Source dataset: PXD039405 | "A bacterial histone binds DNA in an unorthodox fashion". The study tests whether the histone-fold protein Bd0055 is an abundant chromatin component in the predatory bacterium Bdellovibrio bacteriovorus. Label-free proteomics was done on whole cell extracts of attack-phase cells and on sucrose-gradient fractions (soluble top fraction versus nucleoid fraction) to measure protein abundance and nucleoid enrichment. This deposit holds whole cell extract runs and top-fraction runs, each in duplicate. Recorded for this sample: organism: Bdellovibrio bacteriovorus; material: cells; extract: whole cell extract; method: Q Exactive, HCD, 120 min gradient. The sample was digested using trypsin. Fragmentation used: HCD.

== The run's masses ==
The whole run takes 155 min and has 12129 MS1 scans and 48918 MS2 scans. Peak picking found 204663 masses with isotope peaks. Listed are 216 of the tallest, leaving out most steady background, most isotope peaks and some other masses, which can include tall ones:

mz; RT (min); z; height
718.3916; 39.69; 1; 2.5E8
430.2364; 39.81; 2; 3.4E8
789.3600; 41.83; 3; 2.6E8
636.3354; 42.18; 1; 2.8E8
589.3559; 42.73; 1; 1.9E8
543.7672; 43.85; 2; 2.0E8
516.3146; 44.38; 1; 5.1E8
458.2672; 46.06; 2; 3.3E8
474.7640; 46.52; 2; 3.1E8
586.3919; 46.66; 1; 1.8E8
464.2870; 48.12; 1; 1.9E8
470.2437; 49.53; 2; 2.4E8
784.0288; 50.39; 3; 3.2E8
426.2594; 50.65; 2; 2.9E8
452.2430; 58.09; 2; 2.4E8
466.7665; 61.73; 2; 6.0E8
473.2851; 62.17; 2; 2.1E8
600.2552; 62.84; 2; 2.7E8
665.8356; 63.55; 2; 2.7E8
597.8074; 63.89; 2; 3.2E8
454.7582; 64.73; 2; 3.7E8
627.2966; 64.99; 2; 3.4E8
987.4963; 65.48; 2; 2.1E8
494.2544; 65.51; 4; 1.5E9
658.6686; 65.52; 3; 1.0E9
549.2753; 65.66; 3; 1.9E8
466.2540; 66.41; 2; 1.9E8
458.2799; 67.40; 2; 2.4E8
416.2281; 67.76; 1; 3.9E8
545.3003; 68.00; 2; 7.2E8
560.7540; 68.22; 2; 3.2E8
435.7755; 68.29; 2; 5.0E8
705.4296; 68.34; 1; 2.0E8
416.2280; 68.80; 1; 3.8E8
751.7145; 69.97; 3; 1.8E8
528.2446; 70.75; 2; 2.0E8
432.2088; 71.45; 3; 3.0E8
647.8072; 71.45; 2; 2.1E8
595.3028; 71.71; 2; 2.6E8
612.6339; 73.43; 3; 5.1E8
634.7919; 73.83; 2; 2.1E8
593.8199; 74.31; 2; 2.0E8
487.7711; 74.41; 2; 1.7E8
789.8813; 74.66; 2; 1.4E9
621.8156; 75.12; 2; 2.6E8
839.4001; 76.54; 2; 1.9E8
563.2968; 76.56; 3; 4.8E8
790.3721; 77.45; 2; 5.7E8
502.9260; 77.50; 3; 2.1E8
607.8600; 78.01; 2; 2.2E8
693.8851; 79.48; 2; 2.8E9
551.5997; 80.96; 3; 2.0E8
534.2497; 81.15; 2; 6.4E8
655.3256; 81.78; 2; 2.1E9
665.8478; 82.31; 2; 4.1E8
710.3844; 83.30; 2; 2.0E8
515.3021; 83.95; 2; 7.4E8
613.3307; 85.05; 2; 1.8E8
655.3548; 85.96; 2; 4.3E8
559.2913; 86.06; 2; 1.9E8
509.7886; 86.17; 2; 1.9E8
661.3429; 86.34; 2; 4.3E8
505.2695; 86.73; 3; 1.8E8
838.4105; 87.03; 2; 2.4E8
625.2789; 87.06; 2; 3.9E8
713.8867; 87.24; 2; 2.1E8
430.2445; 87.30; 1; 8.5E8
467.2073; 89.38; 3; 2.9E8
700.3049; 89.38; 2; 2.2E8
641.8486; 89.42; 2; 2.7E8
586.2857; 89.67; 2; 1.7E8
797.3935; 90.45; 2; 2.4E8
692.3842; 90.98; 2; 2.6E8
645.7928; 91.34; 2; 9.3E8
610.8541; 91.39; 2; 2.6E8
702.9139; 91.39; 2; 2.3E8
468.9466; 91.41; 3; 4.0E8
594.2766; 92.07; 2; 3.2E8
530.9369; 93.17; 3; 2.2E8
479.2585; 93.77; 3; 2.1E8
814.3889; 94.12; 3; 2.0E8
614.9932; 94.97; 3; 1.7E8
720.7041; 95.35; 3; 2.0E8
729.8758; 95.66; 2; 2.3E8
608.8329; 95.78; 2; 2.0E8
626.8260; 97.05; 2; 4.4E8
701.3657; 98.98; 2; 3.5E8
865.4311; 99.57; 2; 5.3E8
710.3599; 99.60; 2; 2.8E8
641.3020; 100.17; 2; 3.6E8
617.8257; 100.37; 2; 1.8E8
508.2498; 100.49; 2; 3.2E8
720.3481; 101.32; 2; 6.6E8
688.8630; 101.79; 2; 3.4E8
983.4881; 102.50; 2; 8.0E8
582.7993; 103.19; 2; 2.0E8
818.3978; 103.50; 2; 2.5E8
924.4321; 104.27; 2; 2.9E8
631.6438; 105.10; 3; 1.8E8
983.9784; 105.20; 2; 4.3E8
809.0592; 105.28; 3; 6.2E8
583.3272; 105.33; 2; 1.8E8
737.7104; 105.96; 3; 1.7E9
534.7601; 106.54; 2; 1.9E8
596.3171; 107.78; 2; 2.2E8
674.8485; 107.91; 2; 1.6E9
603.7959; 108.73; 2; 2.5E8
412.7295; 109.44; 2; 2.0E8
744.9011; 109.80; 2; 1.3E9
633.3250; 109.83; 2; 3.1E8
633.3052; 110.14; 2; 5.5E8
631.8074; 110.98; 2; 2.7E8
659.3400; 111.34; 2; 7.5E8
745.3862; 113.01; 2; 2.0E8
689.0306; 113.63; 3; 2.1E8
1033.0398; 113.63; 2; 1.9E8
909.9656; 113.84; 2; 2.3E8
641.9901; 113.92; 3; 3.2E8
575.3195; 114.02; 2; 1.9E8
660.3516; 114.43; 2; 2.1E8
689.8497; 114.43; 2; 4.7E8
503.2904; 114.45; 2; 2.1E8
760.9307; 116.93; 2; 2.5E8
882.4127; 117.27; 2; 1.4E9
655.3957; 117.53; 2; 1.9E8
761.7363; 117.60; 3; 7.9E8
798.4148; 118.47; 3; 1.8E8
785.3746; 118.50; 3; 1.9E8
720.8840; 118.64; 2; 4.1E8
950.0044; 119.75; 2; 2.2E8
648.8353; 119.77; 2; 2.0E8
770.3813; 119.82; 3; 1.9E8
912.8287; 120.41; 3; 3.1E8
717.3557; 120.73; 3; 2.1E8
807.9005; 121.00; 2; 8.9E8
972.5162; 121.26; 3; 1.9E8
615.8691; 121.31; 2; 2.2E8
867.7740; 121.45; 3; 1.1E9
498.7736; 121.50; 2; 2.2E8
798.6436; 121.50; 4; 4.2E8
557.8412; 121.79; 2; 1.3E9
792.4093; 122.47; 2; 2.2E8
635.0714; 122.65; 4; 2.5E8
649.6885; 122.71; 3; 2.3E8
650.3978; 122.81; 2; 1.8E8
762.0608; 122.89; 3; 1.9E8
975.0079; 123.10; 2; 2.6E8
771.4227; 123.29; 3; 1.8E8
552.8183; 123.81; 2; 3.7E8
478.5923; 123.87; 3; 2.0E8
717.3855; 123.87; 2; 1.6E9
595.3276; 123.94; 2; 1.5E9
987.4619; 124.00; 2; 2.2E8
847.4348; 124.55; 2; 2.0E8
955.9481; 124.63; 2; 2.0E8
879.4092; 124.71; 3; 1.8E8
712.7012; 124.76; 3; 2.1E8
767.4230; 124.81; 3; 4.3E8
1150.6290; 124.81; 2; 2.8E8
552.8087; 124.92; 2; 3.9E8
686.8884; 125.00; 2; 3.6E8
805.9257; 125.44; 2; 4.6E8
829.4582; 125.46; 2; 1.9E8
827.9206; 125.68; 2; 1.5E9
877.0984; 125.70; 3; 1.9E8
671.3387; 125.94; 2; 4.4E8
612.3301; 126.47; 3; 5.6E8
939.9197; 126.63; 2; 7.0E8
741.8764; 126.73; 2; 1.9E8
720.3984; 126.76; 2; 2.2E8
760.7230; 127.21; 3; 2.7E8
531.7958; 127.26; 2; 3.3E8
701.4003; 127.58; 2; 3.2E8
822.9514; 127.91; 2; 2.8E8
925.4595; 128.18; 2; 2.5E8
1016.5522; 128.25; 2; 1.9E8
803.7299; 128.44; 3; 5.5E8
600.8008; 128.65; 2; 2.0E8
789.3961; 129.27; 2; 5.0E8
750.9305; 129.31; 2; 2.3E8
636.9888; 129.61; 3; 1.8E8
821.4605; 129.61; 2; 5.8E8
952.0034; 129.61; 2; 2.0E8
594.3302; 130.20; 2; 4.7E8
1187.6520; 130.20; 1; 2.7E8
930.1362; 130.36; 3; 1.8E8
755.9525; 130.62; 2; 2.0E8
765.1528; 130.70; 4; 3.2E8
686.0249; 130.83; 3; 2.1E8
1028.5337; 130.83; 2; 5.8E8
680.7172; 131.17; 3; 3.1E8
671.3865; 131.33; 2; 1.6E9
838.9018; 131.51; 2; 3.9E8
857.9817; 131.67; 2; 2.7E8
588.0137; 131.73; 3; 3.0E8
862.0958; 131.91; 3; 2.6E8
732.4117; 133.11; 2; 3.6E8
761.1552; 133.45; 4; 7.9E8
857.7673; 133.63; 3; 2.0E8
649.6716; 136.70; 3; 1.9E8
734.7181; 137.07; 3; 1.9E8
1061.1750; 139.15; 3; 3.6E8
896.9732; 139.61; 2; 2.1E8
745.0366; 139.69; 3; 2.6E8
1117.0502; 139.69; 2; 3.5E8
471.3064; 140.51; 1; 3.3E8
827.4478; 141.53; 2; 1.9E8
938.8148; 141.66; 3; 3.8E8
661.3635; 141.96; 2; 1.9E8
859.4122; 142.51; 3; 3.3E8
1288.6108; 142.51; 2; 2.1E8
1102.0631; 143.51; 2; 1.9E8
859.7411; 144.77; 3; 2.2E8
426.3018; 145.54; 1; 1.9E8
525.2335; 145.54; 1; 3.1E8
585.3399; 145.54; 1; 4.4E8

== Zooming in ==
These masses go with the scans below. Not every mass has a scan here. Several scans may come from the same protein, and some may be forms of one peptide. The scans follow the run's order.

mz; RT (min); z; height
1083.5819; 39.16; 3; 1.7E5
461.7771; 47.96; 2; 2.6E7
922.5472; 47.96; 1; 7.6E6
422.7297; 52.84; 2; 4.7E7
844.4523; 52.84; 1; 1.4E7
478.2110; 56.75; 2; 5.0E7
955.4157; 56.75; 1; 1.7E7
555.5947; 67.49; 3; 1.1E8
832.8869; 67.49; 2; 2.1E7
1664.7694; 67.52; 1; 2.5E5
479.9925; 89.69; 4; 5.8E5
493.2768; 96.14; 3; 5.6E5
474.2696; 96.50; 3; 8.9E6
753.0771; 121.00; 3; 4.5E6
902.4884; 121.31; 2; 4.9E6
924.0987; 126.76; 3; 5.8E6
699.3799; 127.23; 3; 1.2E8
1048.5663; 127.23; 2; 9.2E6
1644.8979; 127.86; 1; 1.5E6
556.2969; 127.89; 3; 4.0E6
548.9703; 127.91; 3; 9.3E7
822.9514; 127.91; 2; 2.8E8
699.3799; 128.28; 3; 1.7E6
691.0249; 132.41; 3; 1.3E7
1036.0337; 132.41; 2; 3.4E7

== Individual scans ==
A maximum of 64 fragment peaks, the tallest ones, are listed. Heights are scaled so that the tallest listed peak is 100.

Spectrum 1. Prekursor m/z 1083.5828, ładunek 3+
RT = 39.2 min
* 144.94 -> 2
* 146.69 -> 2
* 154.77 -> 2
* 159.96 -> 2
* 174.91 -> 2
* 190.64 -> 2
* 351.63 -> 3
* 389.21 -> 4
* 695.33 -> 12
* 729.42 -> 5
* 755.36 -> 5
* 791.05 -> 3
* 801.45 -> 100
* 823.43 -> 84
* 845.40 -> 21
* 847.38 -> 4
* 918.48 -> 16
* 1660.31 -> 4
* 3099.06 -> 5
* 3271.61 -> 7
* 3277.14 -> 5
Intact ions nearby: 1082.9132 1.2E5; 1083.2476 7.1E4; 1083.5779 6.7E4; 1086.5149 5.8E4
Best hit: unassigned

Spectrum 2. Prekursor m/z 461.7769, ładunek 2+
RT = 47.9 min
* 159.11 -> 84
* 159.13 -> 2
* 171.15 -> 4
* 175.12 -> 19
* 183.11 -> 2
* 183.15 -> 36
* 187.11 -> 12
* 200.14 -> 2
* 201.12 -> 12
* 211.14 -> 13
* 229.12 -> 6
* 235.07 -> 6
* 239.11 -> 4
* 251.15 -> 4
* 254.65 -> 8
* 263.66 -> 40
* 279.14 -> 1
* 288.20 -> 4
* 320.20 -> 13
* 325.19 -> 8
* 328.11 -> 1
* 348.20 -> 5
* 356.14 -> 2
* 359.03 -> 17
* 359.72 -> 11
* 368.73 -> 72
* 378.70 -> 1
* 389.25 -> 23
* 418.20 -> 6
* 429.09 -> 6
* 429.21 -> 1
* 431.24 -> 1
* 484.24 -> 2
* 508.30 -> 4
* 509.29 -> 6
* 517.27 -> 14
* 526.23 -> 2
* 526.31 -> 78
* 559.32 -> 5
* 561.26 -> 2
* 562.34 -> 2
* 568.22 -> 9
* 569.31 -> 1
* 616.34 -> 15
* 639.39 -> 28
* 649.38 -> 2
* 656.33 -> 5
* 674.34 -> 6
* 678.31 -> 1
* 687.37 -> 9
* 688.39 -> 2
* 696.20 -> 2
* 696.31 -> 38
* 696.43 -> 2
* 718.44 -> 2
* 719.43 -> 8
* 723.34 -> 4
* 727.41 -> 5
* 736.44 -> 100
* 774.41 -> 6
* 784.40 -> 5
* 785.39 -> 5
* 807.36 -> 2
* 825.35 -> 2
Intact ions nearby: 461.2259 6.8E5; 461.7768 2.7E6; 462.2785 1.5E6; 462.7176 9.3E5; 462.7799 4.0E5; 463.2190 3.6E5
Best hit: SVPLHTLR
Confidence in the match: 0.99
Also possible: none
Source protein: Small ribosomal subunit protein uS3 (rpsC, Q6MJ20)
Ion assignments: 159.11 [a2+]; 175.12 [y1+]; 183.15 [internal PL-CO]; 187.11 [b2+]; 211.14 [internal PL]; 239.11 [internal HT]; 251.15 [internal LH]; 254.65 [y4-H2O++]; 263.66 [y4++]; 288.20 [y2+]; 320.20 [y5++]; 348.20 [internal PLH]; 359.72 [y6-H2O++]; 368.73 [y6++]; 389.25 [y3+]; 508.30 [y4-H2O+]; 526.31 [y4+]; 562.34 [internal PLHTL]; 639.39 [y5+]; 718.44 [y6-H2O+]; 736.44 [y6+]
Probably mixed in: M[Oxidation]SAGVGVER, 2+, precursor 461.23. Ions: 235.07 [b2+]; 559.32 [y5+]; 616.34 [y6+]; 687.37 [y7+]; 774.41 [y8+]

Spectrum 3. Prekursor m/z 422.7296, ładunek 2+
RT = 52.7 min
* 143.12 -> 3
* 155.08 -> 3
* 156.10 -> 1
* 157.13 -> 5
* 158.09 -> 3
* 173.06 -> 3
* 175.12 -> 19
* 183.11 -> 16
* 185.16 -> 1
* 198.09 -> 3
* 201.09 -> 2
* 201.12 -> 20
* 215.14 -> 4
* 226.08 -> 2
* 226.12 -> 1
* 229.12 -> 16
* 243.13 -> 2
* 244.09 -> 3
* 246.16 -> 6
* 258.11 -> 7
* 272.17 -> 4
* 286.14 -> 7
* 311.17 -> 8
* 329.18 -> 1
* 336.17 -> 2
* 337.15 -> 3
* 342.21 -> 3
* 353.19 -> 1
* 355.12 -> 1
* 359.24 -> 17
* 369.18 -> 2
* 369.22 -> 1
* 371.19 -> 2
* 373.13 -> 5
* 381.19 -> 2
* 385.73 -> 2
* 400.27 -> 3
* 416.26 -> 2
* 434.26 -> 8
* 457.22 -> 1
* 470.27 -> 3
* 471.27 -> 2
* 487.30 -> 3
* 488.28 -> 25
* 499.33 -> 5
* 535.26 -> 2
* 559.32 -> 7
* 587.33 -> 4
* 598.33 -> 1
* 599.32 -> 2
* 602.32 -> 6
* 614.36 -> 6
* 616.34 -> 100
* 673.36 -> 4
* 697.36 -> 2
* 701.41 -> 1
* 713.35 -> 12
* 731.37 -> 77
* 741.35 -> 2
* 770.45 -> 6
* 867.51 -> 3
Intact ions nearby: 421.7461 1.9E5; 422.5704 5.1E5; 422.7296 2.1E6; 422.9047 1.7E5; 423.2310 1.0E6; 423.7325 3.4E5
Best hit: LDGAEIAR
Confidence in the match: 0.99
Also possible: none
Source protein: Small ribosomal subunit protein uS3 (rpsC, Q6MJ20)
Ion assignments: 158.09 [y1-NH3+]; 173.06 [internal DG]; 175.12 [y1+]; 201.09 [internal AE]; 201.12 [a2+]; 215.14 [internal EI-CO]; 229.12 [b2+]; 243.13 [internal EI]; 244.09 [internal DGA]; 246.16 [y2+]; 258.11 [internal GAE]; 286.14 [b3+]; 342.21 [y3-NH3+]; 359.24 [y3+]; 371.19 [internal GAEI]; 373.13 [internal DGAE]; 470.27 [y4-H2O+]; 488.28 [y4+]; 559.32 [y5+]; 598.33 [y6-H2O+]; 599.32 [y6-NH3+]; 616.34 [y6+]; 713.35 [y7-H2O+]; 731.37 [y7+]

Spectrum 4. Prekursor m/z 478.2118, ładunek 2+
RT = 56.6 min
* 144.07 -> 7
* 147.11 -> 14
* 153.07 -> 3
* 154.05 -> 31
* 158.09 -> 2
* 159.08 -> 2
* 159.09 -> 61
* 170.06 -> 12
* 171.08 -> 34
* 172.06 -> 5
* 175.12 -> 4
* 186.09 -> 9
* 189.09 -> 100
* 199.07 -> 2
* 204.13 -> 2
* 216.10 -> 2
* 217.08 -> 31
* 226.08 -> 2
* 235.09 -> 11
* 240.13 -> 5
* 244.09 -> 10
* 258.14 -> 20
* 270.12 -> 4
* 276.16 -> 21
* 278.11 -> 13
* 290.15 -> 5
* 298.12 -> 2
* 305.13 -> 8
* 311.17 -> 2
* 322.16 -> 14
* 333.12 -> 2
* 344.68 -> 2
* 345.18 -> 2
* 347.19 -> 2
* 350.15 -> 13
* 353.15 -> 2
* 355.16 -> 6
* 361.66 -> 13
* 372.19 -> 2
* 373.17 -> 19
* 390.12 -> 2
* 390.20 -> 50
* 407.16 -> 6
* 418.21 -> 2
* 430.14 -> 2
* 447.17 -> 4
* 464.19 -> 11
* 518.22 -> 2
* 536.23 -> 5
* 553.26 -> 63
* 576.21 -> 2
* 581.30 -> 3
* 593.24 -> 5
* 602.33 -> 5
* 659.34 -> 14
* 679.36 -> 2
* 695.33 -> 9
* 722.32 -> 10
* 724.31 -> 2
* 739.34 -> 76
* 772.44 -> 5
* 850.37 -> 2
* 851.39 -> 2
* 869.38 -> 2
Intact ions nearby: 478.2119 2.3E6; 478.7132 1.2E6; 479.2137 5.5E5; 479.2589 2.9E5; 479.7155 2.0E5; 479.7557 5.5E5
Best hit: SEWYNEK
Confidence in the match: 0.99
Also possible: none
Source protein: Small ribosomal subunit protein uS3 (rpsC, Q6MJ20)
Ion assignments: 147.11 [y1+]; 159.09 [imm W]; 189.09 [a2+]; 199.07 [b2-H2O+]; 216.10 [internal NE-CO]; 217.08 [b2+]; 226.08 [internal NE-H2O]; 244.09 [internal NE]; 258.14 [y2-H2O+]; 276.16 [y2+]; 278.11 [internal YN]; 322.16 [internal WY-CO]; 350.15 [internal WY]; 361.66 [y5-NH3++]; 372.19 [y3-H2O+]; 373.17 [y3-NH3+]; 390.20 [y3+]; 407.16 [internal YNE]; 464.19 [internal WYN]; 536.23 [y4-NH3+]; 553.26 [y4+]; 593.24 [internal EWYN]; 722.32 [y5-NH3+]; 739.34 [y5+]; 850.37 [y6-H2O+]

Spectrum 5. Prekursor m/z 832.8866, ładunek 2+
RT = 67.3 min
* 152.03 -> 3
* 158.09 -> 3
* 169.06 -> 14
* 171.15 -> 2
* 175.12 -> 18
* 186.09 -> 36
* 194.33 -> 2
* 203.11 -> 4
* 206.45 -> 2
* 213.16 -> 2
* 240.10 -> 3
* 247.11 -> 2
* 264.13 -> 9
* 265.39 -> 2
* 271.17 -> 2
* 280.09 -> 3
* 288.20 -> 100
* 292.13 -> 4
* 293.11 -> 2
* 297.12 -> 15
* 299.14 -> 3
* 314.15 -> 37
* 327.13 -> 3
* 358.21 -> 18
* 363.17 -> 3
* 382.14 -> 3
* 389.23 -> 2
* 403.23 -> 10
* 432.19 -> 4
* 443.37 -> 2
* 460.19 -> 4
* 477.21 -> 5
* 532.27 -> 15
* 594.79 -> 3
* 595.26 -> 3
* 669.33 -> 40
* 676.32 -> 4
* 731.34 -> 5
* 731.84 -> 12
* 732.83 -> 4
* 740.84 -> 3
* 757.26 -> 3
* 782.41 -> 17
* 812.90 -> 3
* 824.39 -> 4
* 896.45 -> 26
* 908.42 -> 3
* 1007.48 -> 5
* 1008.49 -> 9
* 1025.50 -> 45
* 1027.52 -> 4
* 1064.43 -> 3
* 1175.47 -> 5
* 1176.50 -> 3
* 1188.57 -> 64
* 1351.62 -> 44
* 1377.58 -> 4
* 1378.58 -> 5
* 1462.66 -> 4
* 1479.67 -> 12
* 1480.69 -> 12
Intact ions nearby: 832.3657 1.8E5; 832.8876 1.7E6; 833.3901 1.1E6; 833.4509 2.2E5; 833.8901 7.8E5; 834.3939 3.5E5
Best hit: GQQYYENLHEDIR
Confidence in the match: 0.99
Also possible: none
Source protein: Small ribosomal subunit protein uS3 (rpsC, Q6MJ20)
Ion assignments: 158.09 [a2+]; 169.06 [b2-NH3+]; 175.12 [y1+]; 186.09 [b2+]; 264.13 [internal QY-CO]; 271.17 [y2-NH3+]; 288.20 [y2+]; 292.13 [internal QY]; 293.11 [internal YE]; 297.12 [b3-NH3+]; 299.14 [internal YY-CO]; 314.15 [b3+]; 327.13 [internal YY]; 382.14 [internal HED]; 403.23 [y3+]; 460.19 [b4-NH3+]; 477.21 [b4+]; 532.27 [y4+]; 594.79 [y9++]; 669.33 [y5+]; 676.32 [y10++]; 731.34 [y11-H2O++]; 731.84 [y11-NH3++]; 782.41 [y6+]; 896.45 [y7+]; 1007.48 [y8-H2O+]; 1025.50 [y8+]; 1188.57 [y9+]; 1351.62 [y10+]; 1377.58 [b11+]; 1378.58 [b11+ isotope]; 1462.66 [y11-NH3+]; 1479.67 [y11+]

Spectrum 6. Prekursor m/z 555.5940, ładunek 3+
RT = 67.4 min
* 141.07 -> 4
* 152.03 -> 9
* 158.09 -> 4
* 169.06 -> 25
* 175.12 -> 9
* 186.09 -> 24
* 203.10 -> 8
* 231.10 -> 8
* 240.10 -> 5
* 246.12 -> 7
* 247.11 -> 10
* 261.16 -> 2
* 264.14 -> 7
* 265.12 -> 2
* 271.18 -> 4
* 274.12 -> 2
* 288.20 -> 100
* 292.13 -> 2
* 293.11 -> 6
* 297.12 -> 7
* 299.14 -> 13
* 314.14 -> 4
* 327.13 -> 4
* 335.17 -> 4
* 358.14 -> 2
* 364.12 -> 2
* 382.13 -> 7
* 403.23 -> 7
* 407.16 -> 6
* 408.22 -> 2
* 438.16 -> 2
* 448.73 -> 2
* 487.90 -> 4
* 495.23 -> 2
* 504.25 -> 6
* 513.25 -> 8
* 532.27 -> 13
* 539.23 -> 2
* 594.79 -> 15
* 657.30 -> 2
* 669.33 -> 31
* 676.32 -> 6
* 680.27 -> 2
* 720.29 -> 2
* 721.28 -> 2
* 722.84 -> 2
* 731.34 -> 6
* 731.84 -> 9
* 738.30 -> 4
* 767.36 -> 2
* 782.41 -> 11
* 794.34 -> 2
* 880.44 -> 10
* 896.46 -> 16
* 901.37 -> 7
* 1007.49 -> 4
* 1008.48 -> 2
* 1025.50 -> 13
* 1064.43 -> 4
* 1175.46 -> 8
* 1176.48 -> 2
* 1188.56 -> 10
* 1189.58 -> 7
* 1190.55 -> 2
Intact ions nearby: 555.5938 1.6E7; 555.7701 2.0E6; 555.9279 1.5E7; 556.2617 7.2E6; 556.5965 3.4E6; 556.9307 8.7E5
Same neutral mass as scan 5, in a different charge state and at about the same time. Shared peaks include scan 5's y4+, y5+, y6+, y7+, y8+, y9+, y9++ and y10++.
Best hit: GQQYYENLHEDIR
Confidence in the match: 0.99
Also possible: none
Source protein: Small ribosomal subunit protein uS3 (rpsC, Q6MJ20)
Ion assignments: 158.09 [a2+]; 169.06 [b2-NH3+]; 175.12 [y1+]; 186.09 [b2+]; 264.14 [internal QY-CO]; 265.12 [internal YE-CO]; 271.18 [y2-NH3+]; 288.20 [y2+]; 292.13 [internal QY]; 293.11 [internal YE]; 297.12 [b3-NH3+]; 299.14 [internal YY-CO]; 314.14 [b3+]; 327.13 [internal YY]; 335.17 [y5++]; 364.12 [internal HED-H2O]; 382.13 [internal HED]; 403.23 [y3+]; 407.16 [internal YEN]; 448.73 [y7++]; 504.25 [y8-H2O++]; 513.25 [y8++]; 532.27 [y4+]; 594.79 [y9++]; 669.33 [y5+]; 676.32 [y10++]; 731.34 [y11-H2O++]; 731.84 [y11-H2O++ isotope]; 782.41 [y6+]; 896.46 [y7+]; 1007.49 [y8-H2O+]; 1008.48 [y8-NH3+]; 1025.50 [y8+]; 1188.56 [y9+]

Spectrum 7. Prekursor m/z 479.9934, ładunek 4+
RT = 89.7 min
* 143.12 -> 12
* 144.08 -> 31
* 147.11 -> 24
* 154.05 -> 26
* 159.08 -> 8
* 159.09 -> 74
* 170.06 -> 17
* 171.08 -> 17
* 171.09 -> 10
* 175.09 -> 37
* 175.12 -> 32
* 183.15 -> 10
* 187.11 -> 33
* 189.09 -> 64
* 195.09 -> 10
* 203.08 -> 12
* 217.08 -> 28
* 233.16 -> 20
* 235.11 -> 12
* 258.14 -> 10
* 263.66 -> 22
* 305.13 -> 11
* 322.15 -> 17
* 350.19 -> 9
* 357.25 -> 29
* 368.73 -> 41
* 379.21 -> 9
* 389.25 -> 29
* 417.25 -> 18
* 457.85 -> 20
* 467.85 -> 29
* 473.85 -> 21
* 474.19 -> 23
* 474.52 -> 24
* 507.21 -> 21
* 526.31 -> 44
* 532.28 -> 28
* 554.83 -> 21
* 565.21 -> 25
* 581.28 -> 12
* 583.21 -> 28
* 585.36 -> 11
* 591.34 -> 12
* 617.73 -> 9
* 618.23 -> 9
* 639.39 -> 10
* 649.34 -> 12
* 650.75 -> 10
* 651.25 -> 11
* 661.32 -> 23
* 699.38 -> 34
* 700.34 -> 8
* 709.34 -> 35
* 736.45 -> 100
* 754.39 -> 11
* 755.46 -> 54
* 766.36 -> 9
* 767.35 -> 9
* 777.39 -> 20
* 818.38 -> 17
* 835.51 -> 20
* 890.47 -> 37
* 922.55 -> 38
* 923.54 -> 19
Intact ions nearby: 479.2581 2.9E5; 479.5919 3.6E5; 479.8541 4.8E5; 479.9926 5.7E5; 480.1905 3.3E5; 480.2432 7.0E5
Compared with scan 2, the neutral mass is about 994.41 Da heavier. The peaks in common include scan 2's y1+, y3+, y4+, y4++, y5+, y6+ and y6++.
Best hit: SEWYNEK[Carboxymethyl]SVPLHTLR
Confidence in the match: 0.75
Also possible: none
Source protein: Small ribosomal subunit protein uS3 (rpsC, Q6MJ20), if the peptide is right
Ion assignments: 159.09 [imm W]; 175.12 [y1+]; 189.09 [a2+]; 217.08 [b2+]; 263.66 [y4++]; 368.73 [y6++]; 389.25 [y3+]; 526.31 [y4+]; 554.83 [y9++]; 639.39 [y5+]; 736.45 [y6+]; 835.51 [y7+]; 922.55 [y8+]

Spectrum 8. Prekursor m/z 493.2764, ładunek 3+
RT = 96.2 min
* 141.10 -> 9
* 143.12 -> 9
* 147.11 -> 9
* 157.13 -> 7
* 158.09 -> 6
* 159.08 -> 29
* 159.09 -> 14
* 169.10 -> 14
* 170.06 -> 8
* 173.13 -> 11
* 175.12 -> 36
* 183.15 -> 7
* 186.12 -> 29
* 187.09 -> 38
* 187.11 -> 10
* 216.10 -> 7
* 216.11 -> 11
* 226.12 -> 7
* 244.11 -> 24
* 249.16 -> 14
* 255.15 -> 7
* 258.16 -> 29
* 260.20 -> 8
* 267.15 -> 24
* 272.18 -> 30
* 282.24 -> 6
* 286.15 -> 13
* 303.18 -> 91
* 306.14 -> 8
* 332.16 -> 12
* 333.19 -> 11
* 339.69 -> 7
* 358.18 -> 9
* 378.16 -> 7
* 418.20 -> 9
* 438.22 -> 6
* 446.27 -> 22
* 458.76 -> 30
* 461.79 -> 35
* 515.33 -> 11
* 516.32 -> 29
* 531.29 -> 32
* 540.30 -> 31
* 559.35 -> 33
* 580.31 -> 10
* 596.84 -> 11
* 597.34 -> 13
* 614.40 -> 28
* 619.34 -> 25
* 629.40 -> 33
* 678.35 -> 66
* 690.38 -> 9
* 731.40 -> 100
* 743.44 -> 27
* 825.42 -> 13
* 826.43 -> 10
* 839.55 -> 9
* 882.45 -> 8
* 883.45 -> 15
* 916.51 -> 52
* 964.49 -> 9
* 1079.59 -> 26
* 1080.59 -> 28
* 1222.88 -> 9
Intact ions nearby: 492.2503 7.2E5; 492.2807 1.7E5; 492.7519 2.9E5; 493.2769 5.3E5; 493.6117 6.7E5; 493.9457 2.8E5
Best hit: VWIYK[Carbamidomethyl]GDILSAR
Confidence in the match: 0.75
Also possible: none
Source protein: Small ribosomal subunit protein uS3 (rpsC, Q6MJ20), if the peptide is right
Ion assignments: 158.09 [y1-NH3+]; 159.09 [imm W]; 175.12 [y1+]; 258.16 [a2+]; 286.15 [b2+]; 333.19 [y3+]; 446.27 [y4+]; 458.76 [y8++]; 531.29 [y9-H2O++]; 540.30 [y9++]; 559.35 [y5+]; 596.84 [y10++]; 731.40 [y7+]; 916.51 [y8+]; 1079.59 [y9+]; 1080.59 [y9+ isotope]

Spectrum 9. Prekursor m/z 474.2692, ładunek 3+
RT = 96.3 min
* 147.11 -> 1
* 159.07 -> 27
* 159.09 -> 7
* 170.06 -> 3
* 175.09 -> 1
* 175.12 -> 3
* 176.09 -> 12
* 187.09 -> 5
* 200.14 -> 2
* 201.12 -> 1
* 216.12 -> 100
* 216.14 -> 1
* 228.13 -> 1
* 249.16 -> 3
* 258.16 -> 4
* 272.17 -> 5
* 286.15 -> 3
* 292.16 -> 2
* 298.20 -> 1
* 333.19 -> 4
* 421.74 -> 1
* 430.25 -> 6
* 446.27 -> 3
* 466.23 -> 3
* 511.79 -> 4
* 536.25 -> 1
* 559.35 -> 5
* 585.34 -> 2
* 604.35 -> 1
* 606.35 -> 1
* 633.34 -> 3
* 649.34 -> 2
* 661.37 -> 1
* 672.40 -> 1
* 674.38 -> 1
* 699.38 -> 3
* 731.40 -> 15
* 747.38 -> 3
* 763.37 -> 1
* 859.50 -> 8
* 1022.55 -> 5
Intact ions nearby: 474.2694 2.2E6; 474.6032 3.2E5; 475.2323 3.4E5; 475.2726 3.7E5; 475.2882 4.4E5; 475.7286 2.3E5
Best hit: VWIYKGDILSAR
Confidence in the match: 0.99
Also possible: none
Source protein: Small ribosomal subunit protein uS3 (rpsC, Q6MJ20)
Ion assignments: 159.09 [imm W]; 175.12 [y1+]; 258.16 [a2+]; 286.15 [b2+]; 333.19 [y3+]; 421.74 [y8-NH3++]; 430.25 [y8++]; 446.27 [y4+]; 511.79 [y9++]; 559.35 [y5+]; 661.37 [y11++]; 674.38 [y6+]; 731.40 [y7+]; 859.50 [y8+]; 1022.55 [y9+]

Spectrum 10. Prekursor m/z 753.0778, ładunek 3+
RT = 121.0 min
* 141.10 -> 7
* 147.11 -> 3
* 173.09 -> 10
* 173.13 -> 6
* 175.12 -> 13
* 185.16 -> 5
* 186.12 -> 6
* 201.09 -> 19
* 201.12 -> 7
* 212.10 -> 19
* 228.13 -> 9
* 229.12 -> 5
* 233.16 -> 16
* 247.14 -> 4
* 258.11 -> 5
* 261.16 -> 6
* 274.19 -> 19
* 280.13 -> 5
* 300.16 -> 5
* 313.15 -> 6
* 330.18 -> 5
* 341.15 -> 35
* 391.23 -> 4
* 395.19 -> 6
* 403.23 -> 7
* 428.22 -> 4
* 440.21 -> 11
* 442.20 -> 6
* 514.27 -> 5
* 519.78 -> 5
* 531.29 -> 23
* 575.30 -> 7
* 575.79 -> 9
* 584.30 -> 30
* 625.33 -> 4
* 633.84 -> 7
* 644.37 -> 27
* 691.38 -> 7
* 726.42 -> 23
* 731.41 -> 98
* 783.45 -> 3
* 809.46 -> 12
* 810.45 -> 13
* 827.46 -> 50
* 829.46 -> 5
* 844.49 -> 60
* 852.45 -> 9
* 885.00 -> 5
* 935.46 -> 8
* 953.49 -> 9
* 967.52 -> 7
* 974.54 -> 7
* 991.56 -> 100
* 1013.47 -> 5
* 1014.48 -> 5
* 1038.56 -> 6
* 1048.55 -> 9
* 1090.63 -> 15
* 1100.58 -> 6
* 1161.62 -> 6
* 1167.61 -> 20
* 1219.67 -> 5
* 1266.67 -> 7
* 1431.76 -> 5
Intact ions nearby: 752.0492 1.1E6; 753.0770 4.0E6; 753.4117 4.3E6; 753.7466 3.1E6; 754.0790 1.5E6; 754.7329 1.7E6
Best hit: AEVQK[Carbamidomethyl]LTPNEVFLSIQEVR
Confidence in the match: 0.75
Also possible: none
Source protein: Small ribosomal subunit protein uS3 (rpsC, Q6MJ20), if the peptide is right
Ion assignments: 173.09 [a2+]; 173.13 [internal LS-CO]; 175.12 [y1+]; 201.09 [b2+]; 201.12 [internal LS]; 212.10 [internal PN]; 228.13 [internal VQ]; 229.12 [internal EV]; 233.16 [internal FL-CO]; 247.14 [internal VF]; 258.11 [internal QE]; 261.16 [internal FL]; 274.19 [y2+]; 300.16 [b3+]; 313.15 [internal TPN]; 341.15 [internal PNE]; 403.23 [y3+]; 428.22 [b4+]; 440.21 [internal PNEV]; 442.20 [internal TPNE]; 514.27 [y4-NH3+]; 519.78 [b9++]; 531.29 [y4+]; 575.30 [b10-H2O++]; 575.79 [b10-NH3++]; 584.30 [b10++]; 625.33 [b11-NH3++]; 633.84 [b11++]; 644.37 [y5+]; 726.42 [b6+]; 731.41 [y6+]; 809.46 [b7-H2O+]; 827.46 [b7+]; 844.49 [y7+]; 974.54 [y8-NH3+]; 991.56 [y8+]; 1038.56 [b9+]; 1090.63 [y9+]; 1167.61 [b10+]; 1219.67 [y10+]; 1266.67 [b11+]

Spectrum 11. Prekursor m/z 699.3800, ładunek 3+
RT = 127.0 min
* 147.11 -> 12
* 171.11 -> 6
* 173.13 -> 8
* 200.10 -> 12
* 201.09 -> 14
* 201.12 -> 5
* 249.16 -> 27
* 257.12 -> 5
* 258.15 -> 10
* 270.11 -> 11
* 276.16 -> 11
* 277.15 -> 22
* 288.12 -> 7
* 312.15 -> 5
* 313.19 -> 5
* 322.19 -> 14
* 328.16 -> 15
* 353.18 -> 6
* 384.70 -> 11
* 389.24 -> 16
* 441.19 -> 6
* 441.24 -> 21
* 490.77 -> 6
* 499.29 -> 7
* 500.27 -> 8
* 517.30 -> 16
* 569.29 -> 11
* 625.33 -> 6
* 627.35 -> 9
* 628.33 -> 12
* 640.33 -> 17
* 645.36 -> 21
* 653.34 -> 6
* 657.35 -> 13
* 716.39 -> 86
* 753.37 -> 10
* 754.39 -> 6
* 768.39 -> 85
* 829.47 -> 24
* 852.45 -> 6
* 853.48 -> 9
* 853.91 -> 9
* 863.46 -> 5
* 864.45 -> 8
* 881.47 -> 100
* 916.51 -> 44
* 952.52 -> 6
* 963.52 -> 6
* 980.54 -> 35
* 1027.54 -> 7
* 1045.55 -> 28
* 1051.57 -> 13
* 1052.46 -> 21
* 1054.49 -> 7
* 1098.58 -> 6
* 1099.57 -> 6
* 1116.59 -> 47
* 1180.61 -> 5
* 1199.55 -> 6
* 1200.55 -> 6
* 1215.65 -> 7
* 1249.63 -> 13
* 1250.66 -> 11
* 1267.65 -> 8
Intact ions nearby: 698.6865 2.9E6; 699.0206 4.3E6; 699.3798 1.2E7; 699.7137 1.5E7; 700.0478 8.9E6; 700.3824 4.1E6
Best hit: KPDLDAQLVAESIAQQLEK
Confidence in the match: 0.99
Also possible: none
Source protein: Small ribosomal subunit protein uS3 (rpsC, Q6MJ20)
Ion assignments: 147.11 [y1+]; 171.11 [internal VA]; 173.13 [internal SI-CO]; 200.10 [internal AQ]; 201.09 [internal AE]; 201.12 [internal SI]; 257.12 [internal QQ]; 258.15 [y2-H2O+]; 270.11 [internal AES-H2O]; 276.16 [y2+]; 288.12 [internal AES]; 312.15 [b6-NH3++]; 313.19 [a3+]; 328.16 [internal AQQ]; 384.70 [b7++]; 389.24 [y3+]; 441.19 [internal PDLD]; 441.24 [b8++]; 490.77 [b9++]; 499.29 [y4-H2O+]; 500.27 [y4-NH3+]; 517.30 [y4+]; 569.29 [b5+]; 627.35 [y5-H2O+]; 628.33 [y5-NH3+]; 640.33 [b6+]; 645.36 [y5+]; 716.39 [y6+]; 768.39 [b7+]; 829.47 [y7+]; 853.48 [a8+]; 863.46 [b8-H2O+]; 864.45 [b8-NH3+]; 881.47 [b8+]; 916.51 [y8+]; 963.52 [b9-NH3+]; 980.54 [b9+]; 1027.54 [y9-H2O+]; 1045.55 [y9+]; 1051.57 [b10+]; 1098.58 [y10-H2O+]; 1099.57 [y10-NH3+]; 1116.59 [y10+]; 1180.61 [b11+]; 1215.65 [y11+]; 1249.63 [b12-H2O+]; 1267.65 [b12+]

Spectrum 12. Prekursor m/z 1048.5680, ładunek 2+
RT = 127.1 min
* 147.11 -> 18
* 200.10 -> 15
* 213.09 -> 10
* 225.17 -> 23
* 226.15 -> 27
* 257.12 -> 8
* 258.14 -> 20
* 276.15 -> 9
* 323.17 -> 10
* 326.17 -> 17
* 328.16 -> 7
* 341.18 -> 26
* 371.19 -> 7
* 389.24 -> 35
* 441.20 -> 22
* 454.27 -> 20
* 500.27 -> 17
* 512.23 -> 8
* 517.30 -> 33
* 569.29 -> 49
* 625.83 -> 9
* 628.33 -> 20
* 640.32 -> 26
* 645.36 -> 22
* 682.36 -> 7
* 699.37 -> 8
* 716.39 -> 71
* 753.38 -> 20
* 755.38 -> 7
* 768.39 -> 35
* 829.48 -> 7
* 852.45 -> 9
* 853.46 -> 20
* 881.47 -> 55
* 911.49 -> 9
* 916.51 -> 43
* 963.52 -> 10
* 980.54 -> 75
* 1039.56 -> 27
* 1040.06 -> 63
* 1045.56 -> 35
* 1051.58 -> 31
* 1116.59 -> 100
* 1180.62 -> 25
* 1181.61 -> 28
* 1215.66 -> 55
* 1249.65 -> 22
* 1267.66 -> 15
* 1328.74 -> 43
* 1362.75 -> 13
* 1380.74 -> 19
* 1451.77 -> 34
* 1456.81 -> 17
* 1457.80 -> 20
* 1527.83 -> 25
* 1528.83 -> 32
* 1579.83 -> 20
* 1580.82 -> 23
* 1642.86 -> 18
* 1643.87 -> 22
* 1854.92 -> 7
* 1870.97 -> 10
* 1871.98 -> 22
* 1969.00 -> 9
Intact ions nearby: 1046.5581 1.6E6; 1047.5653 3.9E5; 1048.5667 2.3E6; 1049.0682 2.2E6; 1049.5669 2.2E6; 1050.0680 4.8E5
The same neutral mass as scan 11, in a different charge state and at about the same time. Recurring here: scan 11's y4+, y5+, y6+, y7+, y8+, y9+, y10+ and y11+.
Best hit: KPDLDAQLVAESIAQQLEK
Confidence in the match: 0.99
Also possible: none
Source protein: Small ribosomal subunit protein uS3 (rpsC, Q6MJ20)
Ion assignments: 147.11 [y1+]; 200.10 [internal AQ]; 213.09 [internal PD]; 226.15 [b2+]; 257.12 [internal QQ]; 258.14 [y2-H2O+]; 276.15 [y2+]; 323.17 [b3-H2O+]; 326.17 [internal PDL]; 328.16 [internal AQQ]; 341.18 [b3+]; 371.19 [internal QLE]; 389.24 [y3+]; 441.20 [internal PDLD]; 454.27 [b4+]; 500.27 [y4-NH3+]; 512.23 [internal PDLDA]; 517.30 [y4+]; 569.29 [b5+]; 628.33 [y5-NH3+]; 640.32 [b6+]; 645.36 [y5+]; 682.36 [b13-NH3++]; 699.37 [y6-NH3+]; 716.39 [y6+]; 768.39 [b7+]; 829.48 [y7+]; 881.47 [b8+]; 916.51 [y8+]; 963.52 [b9-NH3+]; 980.54 [b9+]; 1039.56 [prec-H2O++]; 1040.06 [prec-NH3++]; 1045.56 [y9+]; 1051.58 [b10+]; 1116.59 [y10+]; 1180.62 [b11+]; 1215.66 [y11+]; 1249.65 [b12-H2O+]; 1267.66 [b12+]; 1328.74 [y12+]; 1380.74 [b13+]; 1451.77 [b14+]; 1456.81 [y13+]; 1457.80 [y13+ isotope]; 1527.83 [y14+]; 1528.83 [y14+ isotope]; 1579.83 [b15+]; 1642.86 [y15+]; 1643.87 [y15+ isotope]; 1870.97 [y17+]; 1871.98 [y17+ isotope]

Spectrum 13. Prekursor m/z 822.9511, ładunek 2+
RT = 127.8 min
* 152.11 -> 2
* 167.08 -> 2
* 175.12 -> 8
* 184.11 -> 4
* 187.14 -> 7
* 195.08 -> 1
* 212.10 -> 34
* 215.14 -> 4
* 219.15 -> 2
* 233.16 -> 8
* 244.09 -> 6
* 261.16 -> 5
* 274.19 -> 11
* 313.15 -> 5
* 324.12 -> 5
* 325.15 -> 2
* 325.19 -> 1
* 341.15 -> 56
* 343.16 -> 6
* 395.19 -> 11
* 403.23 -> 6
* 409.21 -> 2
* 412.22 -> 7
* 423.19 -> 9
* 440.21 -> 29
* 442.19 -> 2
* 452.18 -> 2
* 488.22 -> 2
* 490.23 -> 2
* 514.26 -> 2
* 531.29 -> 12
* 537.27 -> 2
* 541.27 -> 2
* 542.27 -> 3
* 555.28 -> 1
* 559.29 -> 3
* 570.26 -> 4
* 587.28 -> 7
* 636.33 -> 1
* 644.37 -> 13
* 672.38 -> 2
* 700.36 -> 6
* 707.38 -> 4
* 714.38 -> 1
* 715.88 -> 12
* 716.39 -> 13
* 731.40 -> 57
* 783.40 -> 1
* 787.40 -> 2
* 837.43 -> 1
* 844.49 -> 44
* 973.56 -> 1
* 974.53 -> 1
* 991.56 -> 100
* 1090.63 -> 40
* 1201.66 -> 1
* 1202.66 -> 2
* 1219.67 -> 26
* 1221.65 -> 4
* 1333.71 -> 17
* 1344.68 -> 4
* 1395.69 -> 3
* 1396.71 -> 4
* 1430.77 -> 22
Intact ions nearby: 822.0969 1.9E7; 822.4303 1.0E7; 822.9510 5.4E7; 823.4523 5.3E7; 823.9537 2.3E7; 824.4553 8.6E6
Best hit: LTPNEVFLSIQEVR
Confidence in the match: 0.99
Also possible: none
Source protein: Small ribosomal subunit protein uS3 (rpsC, Q6MJ20)
Ion assignments: 175.12 [y1+]; 184.11 [internal PN-CO]; 187.14 [a2+]; 212.10 [internal PN]; 215.14 [b2+]; 233.16 [internal FL-CO]; 244.09 [internal NE]; 261.16 [internal FL]; 274.19 [y2+]; 313.15 [internal TPN]; 325.15 [internal NEV-H2O]; 341.15 [internal PNE]; 343.16 [internal NEV]; 403.23 [y3+]; 409.21 [b4-NH3+]; 440.21 [internal PNEV]; 442.19 [internal TPNE]; 490.23 [internal NEVF]; 514.26 [y4-NH3+]; 531.29 [y4+]; 537.27 [b5-H2O+]; 587.28 [internal PNEVF]; 636.33 [b6-H2O+]; 644.37 [y5+]; 700.36 [internal PNEVFL]; 707.38 [y12-NH3++]; 714.38 [y6-NH3+]; 715.88 [y12++]; 716.39 [y12++ isotope]; 731.40 [y6+]; 844.49 [y7+]; 974.53 [y8-NH3+]; 991.56 [y8+]; 1090.63 [y9+]; 1201.66 [y10-H2O+]; 1202.66 [y10-H2O+ isotope]; 1219.67 [y10+]; 1333.71 [y11+]; 1430.77 [y12+]

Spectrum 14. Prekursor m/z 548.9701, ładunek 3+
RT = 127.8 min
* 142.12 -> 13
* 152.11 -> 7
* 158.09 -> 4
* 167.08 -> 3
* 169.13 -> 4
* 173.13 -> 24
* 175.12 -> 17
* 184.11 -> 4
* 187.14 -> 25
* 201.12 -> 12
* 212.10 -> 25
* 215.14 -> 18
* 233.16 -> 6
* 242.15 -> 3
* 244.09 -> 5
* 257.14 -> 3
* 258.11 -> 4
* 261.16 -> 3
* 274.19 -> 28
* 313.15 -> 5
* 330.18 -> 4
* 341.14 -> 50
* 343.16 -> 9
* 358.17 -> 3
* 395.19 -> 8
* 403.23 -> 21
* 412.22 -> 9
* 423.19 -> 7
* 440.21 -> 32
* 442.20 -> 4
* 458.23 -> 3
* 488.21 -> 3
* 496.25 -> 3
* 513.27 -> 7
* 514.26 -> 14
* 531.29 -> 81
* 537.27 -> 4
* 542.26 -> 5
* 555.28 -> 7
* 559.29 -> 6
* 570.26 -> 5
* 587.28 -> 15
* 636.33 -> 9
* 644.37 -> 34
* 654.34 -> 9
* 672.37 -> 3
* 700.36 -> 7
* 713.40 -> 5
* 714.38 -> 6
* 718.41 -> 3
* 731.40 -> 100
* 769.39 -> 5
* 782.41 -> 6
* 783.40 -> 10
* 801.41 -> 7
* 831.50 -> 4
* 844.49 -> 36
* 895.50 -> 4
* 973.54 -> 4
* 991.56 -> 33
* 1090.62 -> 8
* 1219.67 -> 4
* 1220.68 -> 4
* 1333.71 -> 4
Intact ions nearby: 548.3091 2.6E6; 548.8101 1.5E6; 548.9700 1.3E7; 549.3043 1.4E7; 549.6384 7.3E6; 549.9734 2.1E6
The same neutral mass as scan 13, at another charge and at about the same time. Recurring here: that scan's y4+, y5+, y6+, y7+, y8+, y9+, y10+ and y11+.
Best hit: LTPNEVFLSIQEVR
Confidence in the match: 0.99
Also possible: none
Source protein: Small ribosomal subunit protein uS3 (rpsC, Q6MJ20)
Ion assignments: 158.09 [y1-NH3+]; 173.13 [internal LS-CO]; 175.12 [y1+]; 184.11 [internal PN-CO]; 187.14 [a2+]; 201.12 [internal LS]; 212.10 [internal PN]; 215.14 [b2+]; 233.16 [internal FL-CO]; 242.15 [internal IQ]; 244.09 [internal NE]; 257.14 [y4-H2O++]; 258.11 [internal QE]; 261.16 [internal FL]; 274.19 [y2+]; 313.15 [internal TPN]; 341.14 [internal PNE]; 343.16 [internal NEV]; 403.23 [y3+]; 440.21 [internal PNEV]; 442.20 [internal TPNE]; 458.23 [internal SIQE]; 513.27 [y4-H2O+]; 514.26 [y4-NH3+]; 531.29 [y4+]; 537.27 [b5-H2O+]; 555.28 [b5+]; 587.28 [internal PNEVF]; 636.33 [b6-H2O+]; 644.37 [y5+]; 654.34 [b6+]; 700.36 [internal PNEVFL]; 713.40 [y6-H2O+]; 714.38 [y6-NH3+]; 731.40 [y6+]; 783.40 [b7-H2O+]; 801.41 [b7+]; 844.49 [y7+]; 973.54 [y8-H2O+]; 991.56 [y8+]; 1090.62 [y9+]; 1219.67 [y10+]; 1220.68 [y10+ isotope]; 1333.71 [y11+]

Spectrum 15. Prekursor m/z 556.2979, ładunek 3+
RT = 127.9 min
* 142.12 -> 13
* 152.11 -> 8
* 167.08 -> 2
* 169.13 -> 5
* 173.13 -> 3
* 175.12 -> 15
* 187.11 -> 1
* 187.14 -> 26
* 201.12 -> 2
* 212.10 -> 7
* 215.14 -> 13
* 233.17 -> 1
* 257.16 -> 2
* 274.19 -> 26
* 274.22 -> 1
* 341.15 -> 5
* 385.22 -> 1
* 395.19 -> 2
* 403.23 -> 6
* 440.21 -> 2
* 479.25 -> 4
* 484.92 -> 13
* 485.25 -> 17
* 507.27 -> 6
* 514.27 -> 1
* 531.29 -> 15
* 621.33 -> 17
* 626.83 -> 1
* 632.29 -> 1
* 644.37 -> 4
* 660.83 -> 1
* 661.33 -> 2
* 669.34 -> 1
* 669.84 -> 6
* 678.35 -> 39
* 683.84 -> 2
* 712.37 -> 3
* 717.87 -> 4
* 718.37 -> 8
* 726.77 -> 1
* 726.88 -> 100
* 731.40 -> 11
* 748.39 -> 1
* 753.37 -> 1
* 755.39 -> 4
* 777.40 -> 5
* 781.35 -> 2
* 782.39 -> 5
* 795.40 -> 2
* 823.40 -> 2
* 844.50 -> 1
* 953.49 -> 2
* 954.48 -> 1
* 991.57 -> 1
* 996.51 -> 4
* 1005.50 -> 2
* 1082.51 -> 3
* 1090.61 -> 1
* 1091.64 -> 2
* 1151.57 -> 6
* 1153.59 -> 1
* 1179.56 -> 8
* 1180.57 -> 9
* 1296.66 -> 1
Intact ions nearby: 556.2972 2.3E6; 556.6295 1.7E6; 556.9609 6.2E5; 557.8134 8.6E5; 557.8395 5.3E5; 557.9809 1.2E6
Against scan 14, the neutral mass is about 21.98 Da heavier. Recurring here: scan 14's b2+, y1+, y2+, y3+, y4+, y5+, y6+ and y9+. Shifted by that mass: scan 14's b7+ to 823.40.
Best hit: LTPNEVFLSIQEVR + a sodium ion in place of a proton (+21.982 Da) (site open)
Confidence in the match: 0.90
Also possible: none
Source protein: Small ribosomal subunit protein uS3 (rpsC, Q6MJ20)
Ion assignments: 173.13 [internal LS-CO]; 175.12 [y1+]; 187.14 [a2+]; 201.12 [internal LS]; 212.10 [internal PN]; 215.14 [b2+]; 257.16 [y2-NH3+]; 274.19 [y2+]; 385.22 [y3-H2O+]; 403.23 [y3+]; 484.92 [y12+++]; 485.25 [y12+++ isotope]; 514.27 [y4-NH3+]; 531.29 [y4+]; 621.33 [y10++]; 644.37 [y5+]; 669.34 [y11-H2O++]; 669.84 [y11-NH3++]; 678.35 [y11++]; 717.87 [y12-H2O++]; 718.37 [y12-NH3++]; 726.88 [y12++]; 731.40 [y6+]; 777.40 [y13++]; 795.40 [a7+]; 823.40 [b7+]; 1005.50 [b9-H2O+]; 1090.61 [y9+]

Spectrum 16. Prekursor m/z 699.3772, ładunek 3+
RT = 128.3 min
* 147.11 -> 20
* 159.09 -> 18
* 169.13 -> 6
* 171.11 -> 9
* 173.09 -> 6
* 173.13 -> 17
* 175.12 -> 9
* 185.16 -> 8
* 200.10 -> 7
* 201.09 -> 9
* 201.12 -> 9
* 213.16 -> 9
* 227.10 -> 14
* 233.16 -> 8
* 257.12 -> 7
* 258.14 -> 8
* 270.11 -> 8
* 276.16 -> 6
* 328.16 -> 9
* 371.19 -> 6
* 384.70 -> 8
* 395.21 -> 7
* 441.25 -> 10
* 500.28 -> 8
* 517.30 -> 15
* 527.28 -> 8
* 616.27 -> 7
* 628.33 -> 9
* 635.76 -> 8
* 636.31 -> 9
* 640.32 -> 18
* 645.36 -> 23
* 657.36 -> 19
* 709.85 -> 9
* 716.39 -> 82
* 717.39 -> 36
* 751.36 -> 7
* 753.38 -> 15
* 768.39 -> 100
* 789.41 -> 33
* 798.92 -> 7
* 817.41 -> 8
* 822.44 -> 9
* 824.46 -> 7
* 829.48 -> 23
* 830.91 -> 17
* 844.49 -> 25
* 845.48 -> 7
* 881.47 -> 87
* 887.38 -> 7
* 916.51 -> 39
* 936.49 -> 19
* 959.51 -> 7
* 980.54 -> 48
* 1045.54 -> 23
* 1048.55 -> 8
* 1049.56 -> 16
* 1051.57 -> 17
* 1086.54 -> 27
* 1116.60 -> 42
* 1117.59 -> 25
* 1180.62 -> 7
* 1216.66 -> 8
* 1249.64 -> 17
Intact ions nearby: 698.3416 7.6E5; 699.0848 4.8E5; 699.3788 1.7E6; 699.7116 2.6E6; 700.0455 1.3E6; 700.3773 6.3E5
Same precursor as scan 11. Shared peaks include that scan's y2+, y4+, y5+, y6+, y7+, y8+, y9+ and y10+.
Best hit: KPDLDAQLVAESIAQQLEK
Confidence in the match: 0.99
Also possible: none
Source protein: Small ribosomal subunit protein uS3 (rpsC, Q6MJ20)
Ion assignments: 147.11 [y1+]; 171.11 [internal VA]; 173.09 [internal AE-CO]; 173.13 [internal SI-CO]; 185.16 [internal LV-CO]; 200.10 [internal AQ]; 201.09 [internal AE]; 201.12 [internal SI]; 213.16 [internal LV]; 257.12 [internal QQ]; 258.14 [y2-H2O+]; 276.16 [y2+]; 328.16 [internal AQQ]; 371.19 [internal QLE]; 384.70 [b7++]; 441.25 [b8++]; 500.28 [y4-NH3+]; 517.30 [y4+]; 628.33 [y5-NH3+]; 640.32 [b6+]; 645.36 [y5+]; 716.39 [y6+]; 717.39 [b14-H2O++]; 751.36 [b7-NH3+]; 768.39 [b7+]; 829.48 [y7+]; 881.47 [b8+]; 916.51 [y8+]; 980.54 [b9+]; 1045.54 [y9+]; 1051.57 [b10+]; 1116.60 [y10+]; 1180.62 [b11+]; 1249.64 [b12-H2O+]

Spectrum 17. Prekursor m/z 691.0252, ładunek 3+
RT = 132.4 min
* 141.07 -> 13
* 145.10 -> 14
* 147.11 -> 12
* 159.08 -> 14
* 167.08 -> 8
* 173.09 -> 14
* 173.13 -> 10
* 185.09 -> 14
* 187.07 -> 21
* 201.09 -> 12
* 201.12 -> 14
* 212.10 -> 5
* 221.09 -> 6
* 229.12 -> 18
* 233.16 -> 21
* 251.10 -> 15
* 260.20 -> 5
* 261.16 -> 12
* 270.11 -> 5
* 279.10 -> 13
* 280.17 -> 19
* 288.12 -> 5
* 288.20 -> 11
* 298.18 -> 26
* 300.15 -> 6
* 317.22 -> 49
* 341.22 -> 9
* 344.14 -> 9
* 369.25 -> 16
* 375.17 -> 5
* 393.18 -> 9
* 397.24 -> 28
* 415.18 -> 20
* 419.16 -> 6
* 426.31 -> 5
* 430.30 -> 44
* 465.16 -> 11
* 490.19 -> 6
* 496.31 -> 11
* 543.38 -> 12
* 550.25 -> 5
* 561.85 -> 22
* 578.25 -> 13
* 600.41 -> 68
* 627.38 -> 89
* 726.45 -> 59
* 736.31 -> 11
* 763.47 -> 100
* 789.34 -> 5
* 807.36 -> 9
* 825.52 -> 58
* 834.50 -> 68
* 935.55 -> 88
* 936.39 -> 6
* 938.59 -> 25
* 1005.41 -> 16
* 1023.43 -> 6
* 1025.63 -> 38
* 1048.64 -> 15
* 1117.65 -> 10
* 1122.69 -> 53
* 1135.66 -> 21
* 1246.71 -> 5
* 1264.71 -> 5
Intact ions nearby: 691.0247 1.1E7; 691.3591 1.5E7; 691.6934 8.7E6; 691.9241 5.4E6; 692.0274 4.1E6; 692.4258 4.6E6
Best hit: ADIDYGTAESLTAYGIIGLK
Confidence in the match: 0.99
Also possible: none
Source protein: Small ribosomal subunit protein uS3 (rpsC, Q6MJ20)
Ion assignments: 145.10 [internal TA-CO]; 147.11 [y1+]; 159.08 [a2+]; 173.09 [internal TA]; 173.13 [internal SL-CO]; 187.07 [b2+]; 201.09 [internal AE]; 201.12 [internal SL]; 221.09 [internal YG]; 229.12 [internal DI]; 251.10 [internal DY-CO]; 260.20 [y2+]; 270.11 [internal AES-H2O]; 279.10 [internal DY]; 288.12 [internal AES]; 300.15 [b3+]; 317.22 [y3+]; 341.22 [internal GIIG]; 344.14 [internal DID]; 393.18 [internal YGTA]; 415.18 [b4+]; 430.30 [y4+]; 543.38 [y5+]; 550.25 [a5+]; 578.25 [b5+]; 600.41 [y6+]; 736.31 [b7+]; 763.47 [y7+]; 789.34 [b8-H2O+]; 807.36 [b8+]; 834.50 [y8+]; 935.55 [y9+]; 936.39 [b9+]; 1005.41 [b10-H2O+]; 1023.43 [b10+]; 1048.64 [y10+]; 1117.65 [y11-H2O+]; 1135.66 [y11+]; 1246.71 [y12-H2O+]; 1264.71 [y12+]
Probably mixed in: IFPSLVVPLEIR, 2+, precursor 691.92. Ions: 261.16 [b2+]; 288.20 [y2+]; 627.38 [y5+]; 726.45 [y6+]; 825.52 [y7+]; 1025.63 [y9+]; 1122.69 [y10+]

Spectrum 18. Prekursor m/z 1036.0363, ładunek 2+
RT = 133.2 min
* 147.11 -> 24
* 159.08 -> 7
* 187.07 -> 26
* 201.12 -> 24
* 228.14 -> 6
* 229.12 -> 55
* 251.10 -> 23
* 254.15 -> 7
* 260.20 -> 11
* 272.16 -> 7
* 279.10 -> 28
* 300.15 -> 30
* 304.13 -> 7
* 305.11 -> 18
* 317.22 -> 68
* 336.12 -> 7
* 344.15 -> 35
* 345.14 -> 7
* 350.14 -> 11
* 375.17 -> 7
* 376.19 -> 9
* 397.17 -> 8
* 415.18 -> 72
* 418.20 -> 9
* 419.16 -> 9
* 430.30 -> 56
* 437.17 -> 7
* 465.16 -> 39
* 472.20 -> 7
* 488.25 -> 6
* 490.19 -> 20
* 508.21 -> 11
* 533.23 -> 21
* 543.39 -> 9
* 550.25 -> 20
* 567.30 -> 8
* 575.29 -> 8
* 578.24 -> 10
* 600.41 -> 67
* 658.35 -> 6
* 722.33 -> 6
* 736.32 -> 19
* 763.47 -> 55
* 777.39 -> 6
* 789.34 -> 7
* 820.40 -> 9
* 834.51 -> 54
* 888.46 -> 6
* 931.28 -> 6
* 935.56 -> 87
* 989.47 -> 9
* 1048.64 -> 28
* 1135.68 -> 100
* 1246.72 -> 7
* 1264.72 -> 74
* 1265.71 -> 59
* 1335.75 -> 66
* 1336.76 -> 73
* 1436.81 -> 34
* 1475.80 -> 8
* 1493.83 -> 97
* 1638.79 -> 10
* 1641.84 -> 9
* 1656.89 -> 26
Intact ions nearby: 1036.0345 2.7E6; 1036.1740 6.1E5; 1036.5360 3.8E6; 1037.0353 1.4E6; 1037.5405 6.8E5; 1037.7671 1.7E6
The same neutral mass as scan 17, at another charge. Shared peaks include scan 17's y5+, y6+, y7+, y8+, y9+, y10+, y11+ and y12+.
Best hit: ADIDYGTAESLTAYGIIGLK
Confidence in the match: 0.99
Also possible: none
Source protein: Small ribosomal subunit protein uS3 (rpsC, Q6MJ20)
Ion assignments: 147.11 [y1+]; 159.08 [a2+]; 187.07 [b2+]; 201.12 [internal SL]; 229.12 [internal DI]; 251.10 [internal DY-CO]; 260.20 [y2+]; 272.16 [a3+]; 279.10 [internal DY]; 300.15 [b3+]; 317.22 [y3+]; 336.12 [internal DYG]; 344.15 [internal DID]; 397.17 [b4-H2O+]; 415.18 [b4+]; 430.30 [y4+]; 437.17 [internal DYGT]; 543.39 [y5+]; 550.25 [a5+]; 578.24 [b5+]; 600.41 [y6+]; 736.32 [b7+]; 763.47 [y7+]; 789.34 [b8-H2O+]; 834.51 [y8+]; 935.56 [y9+]; 1048.64 [y10+]; 1135.68 [y11+]; 1246.72 [y12-H2O+]; 1264.72 [y12+]; 1335.75 [y13+]; 1336.76 [y13+ isotope]; 1436.81 [y14+]; 1475.80 [y15-H2O+]; 1493.83 [y15+]; 1656.89 [y16+]

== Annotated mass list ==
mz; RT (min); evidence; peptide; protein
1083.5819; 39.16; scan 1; not assigned; -
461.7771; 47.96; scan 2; SVPLHTLR; rpsC
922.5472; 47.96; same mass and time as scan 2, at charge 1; SVPLHTLR; rpsC
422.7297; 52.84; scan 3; LDGAEIAR; rpsC
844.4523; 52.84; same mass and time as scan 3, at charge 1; LDGAEIAR; rpsC
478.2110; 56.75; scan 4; SEWYNEK; rpsC
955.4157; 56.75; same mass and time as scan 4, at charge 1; SEWYNEK; rpsC
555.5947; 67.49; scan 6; GQQYYENLHEDIR; rpsC
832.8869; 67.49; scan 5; GQQYYENLHEDIR; rpsC
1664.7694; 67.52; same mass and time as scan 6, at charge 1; GQQYYENLHEDIR; rpsC
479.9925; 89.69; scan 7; SEWYNEK[Carboxymethyl]SVPLHTLR (uncertain); rpsC, if the peptide is right
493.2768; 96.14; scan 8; VWIYK[Carbamidomethyl]GDILSAR (uncertain); rpsC, if the peptide is right
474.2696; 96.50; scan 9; VWIYKGDILSAR; rpsC
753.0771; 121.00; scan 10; AEVQK[Carbamidomethyl]LTPNEVFLSIQEVR (uncertain); rpsC, if the peptide is right
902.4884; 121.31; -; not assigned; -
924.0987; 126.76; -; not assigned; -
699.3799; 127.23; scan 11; KPDLDAQLVAESIAQQLEK; rpsC
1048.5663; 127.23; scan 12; KPDLDAQLVAESIAQQLEK; rpsC
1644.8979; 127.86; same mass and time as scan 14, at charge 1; LTPNEVFLSIQEVR; rpsC
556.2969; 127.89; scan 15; LTPNEVFLSIQEVR, carrying a sodium ion in place of a proton (+21.982 Da) at an undetermined site; rpsC
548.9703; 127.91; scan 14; LTPNEVFLSIQEVR; rpsC
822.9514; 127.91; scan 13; LTPNEVFLSIQEVR; rpsC
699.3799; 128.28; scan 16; KPDLDAQLVAESIAQQLEK; rpsC
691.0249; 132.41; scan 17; ADIDYGTAESLTAYGIIGLK; rpsC
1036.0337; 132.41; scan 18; ADIDYGTAESLTAYGIIGLK; rpsC

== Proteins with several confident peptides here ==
- Scans 2, 3, 4, 5, 6, 9, 11, 12, 13, 14, 15, 16, 17 and 18: 8 peptides of Small ribosomal subunit protein uS3 (rpsC, Q6MJ20). These scans cover residues 26-38, 94-126 and 157-211 of its 221 residues. Scans 7, 8 and 10 may belong here too.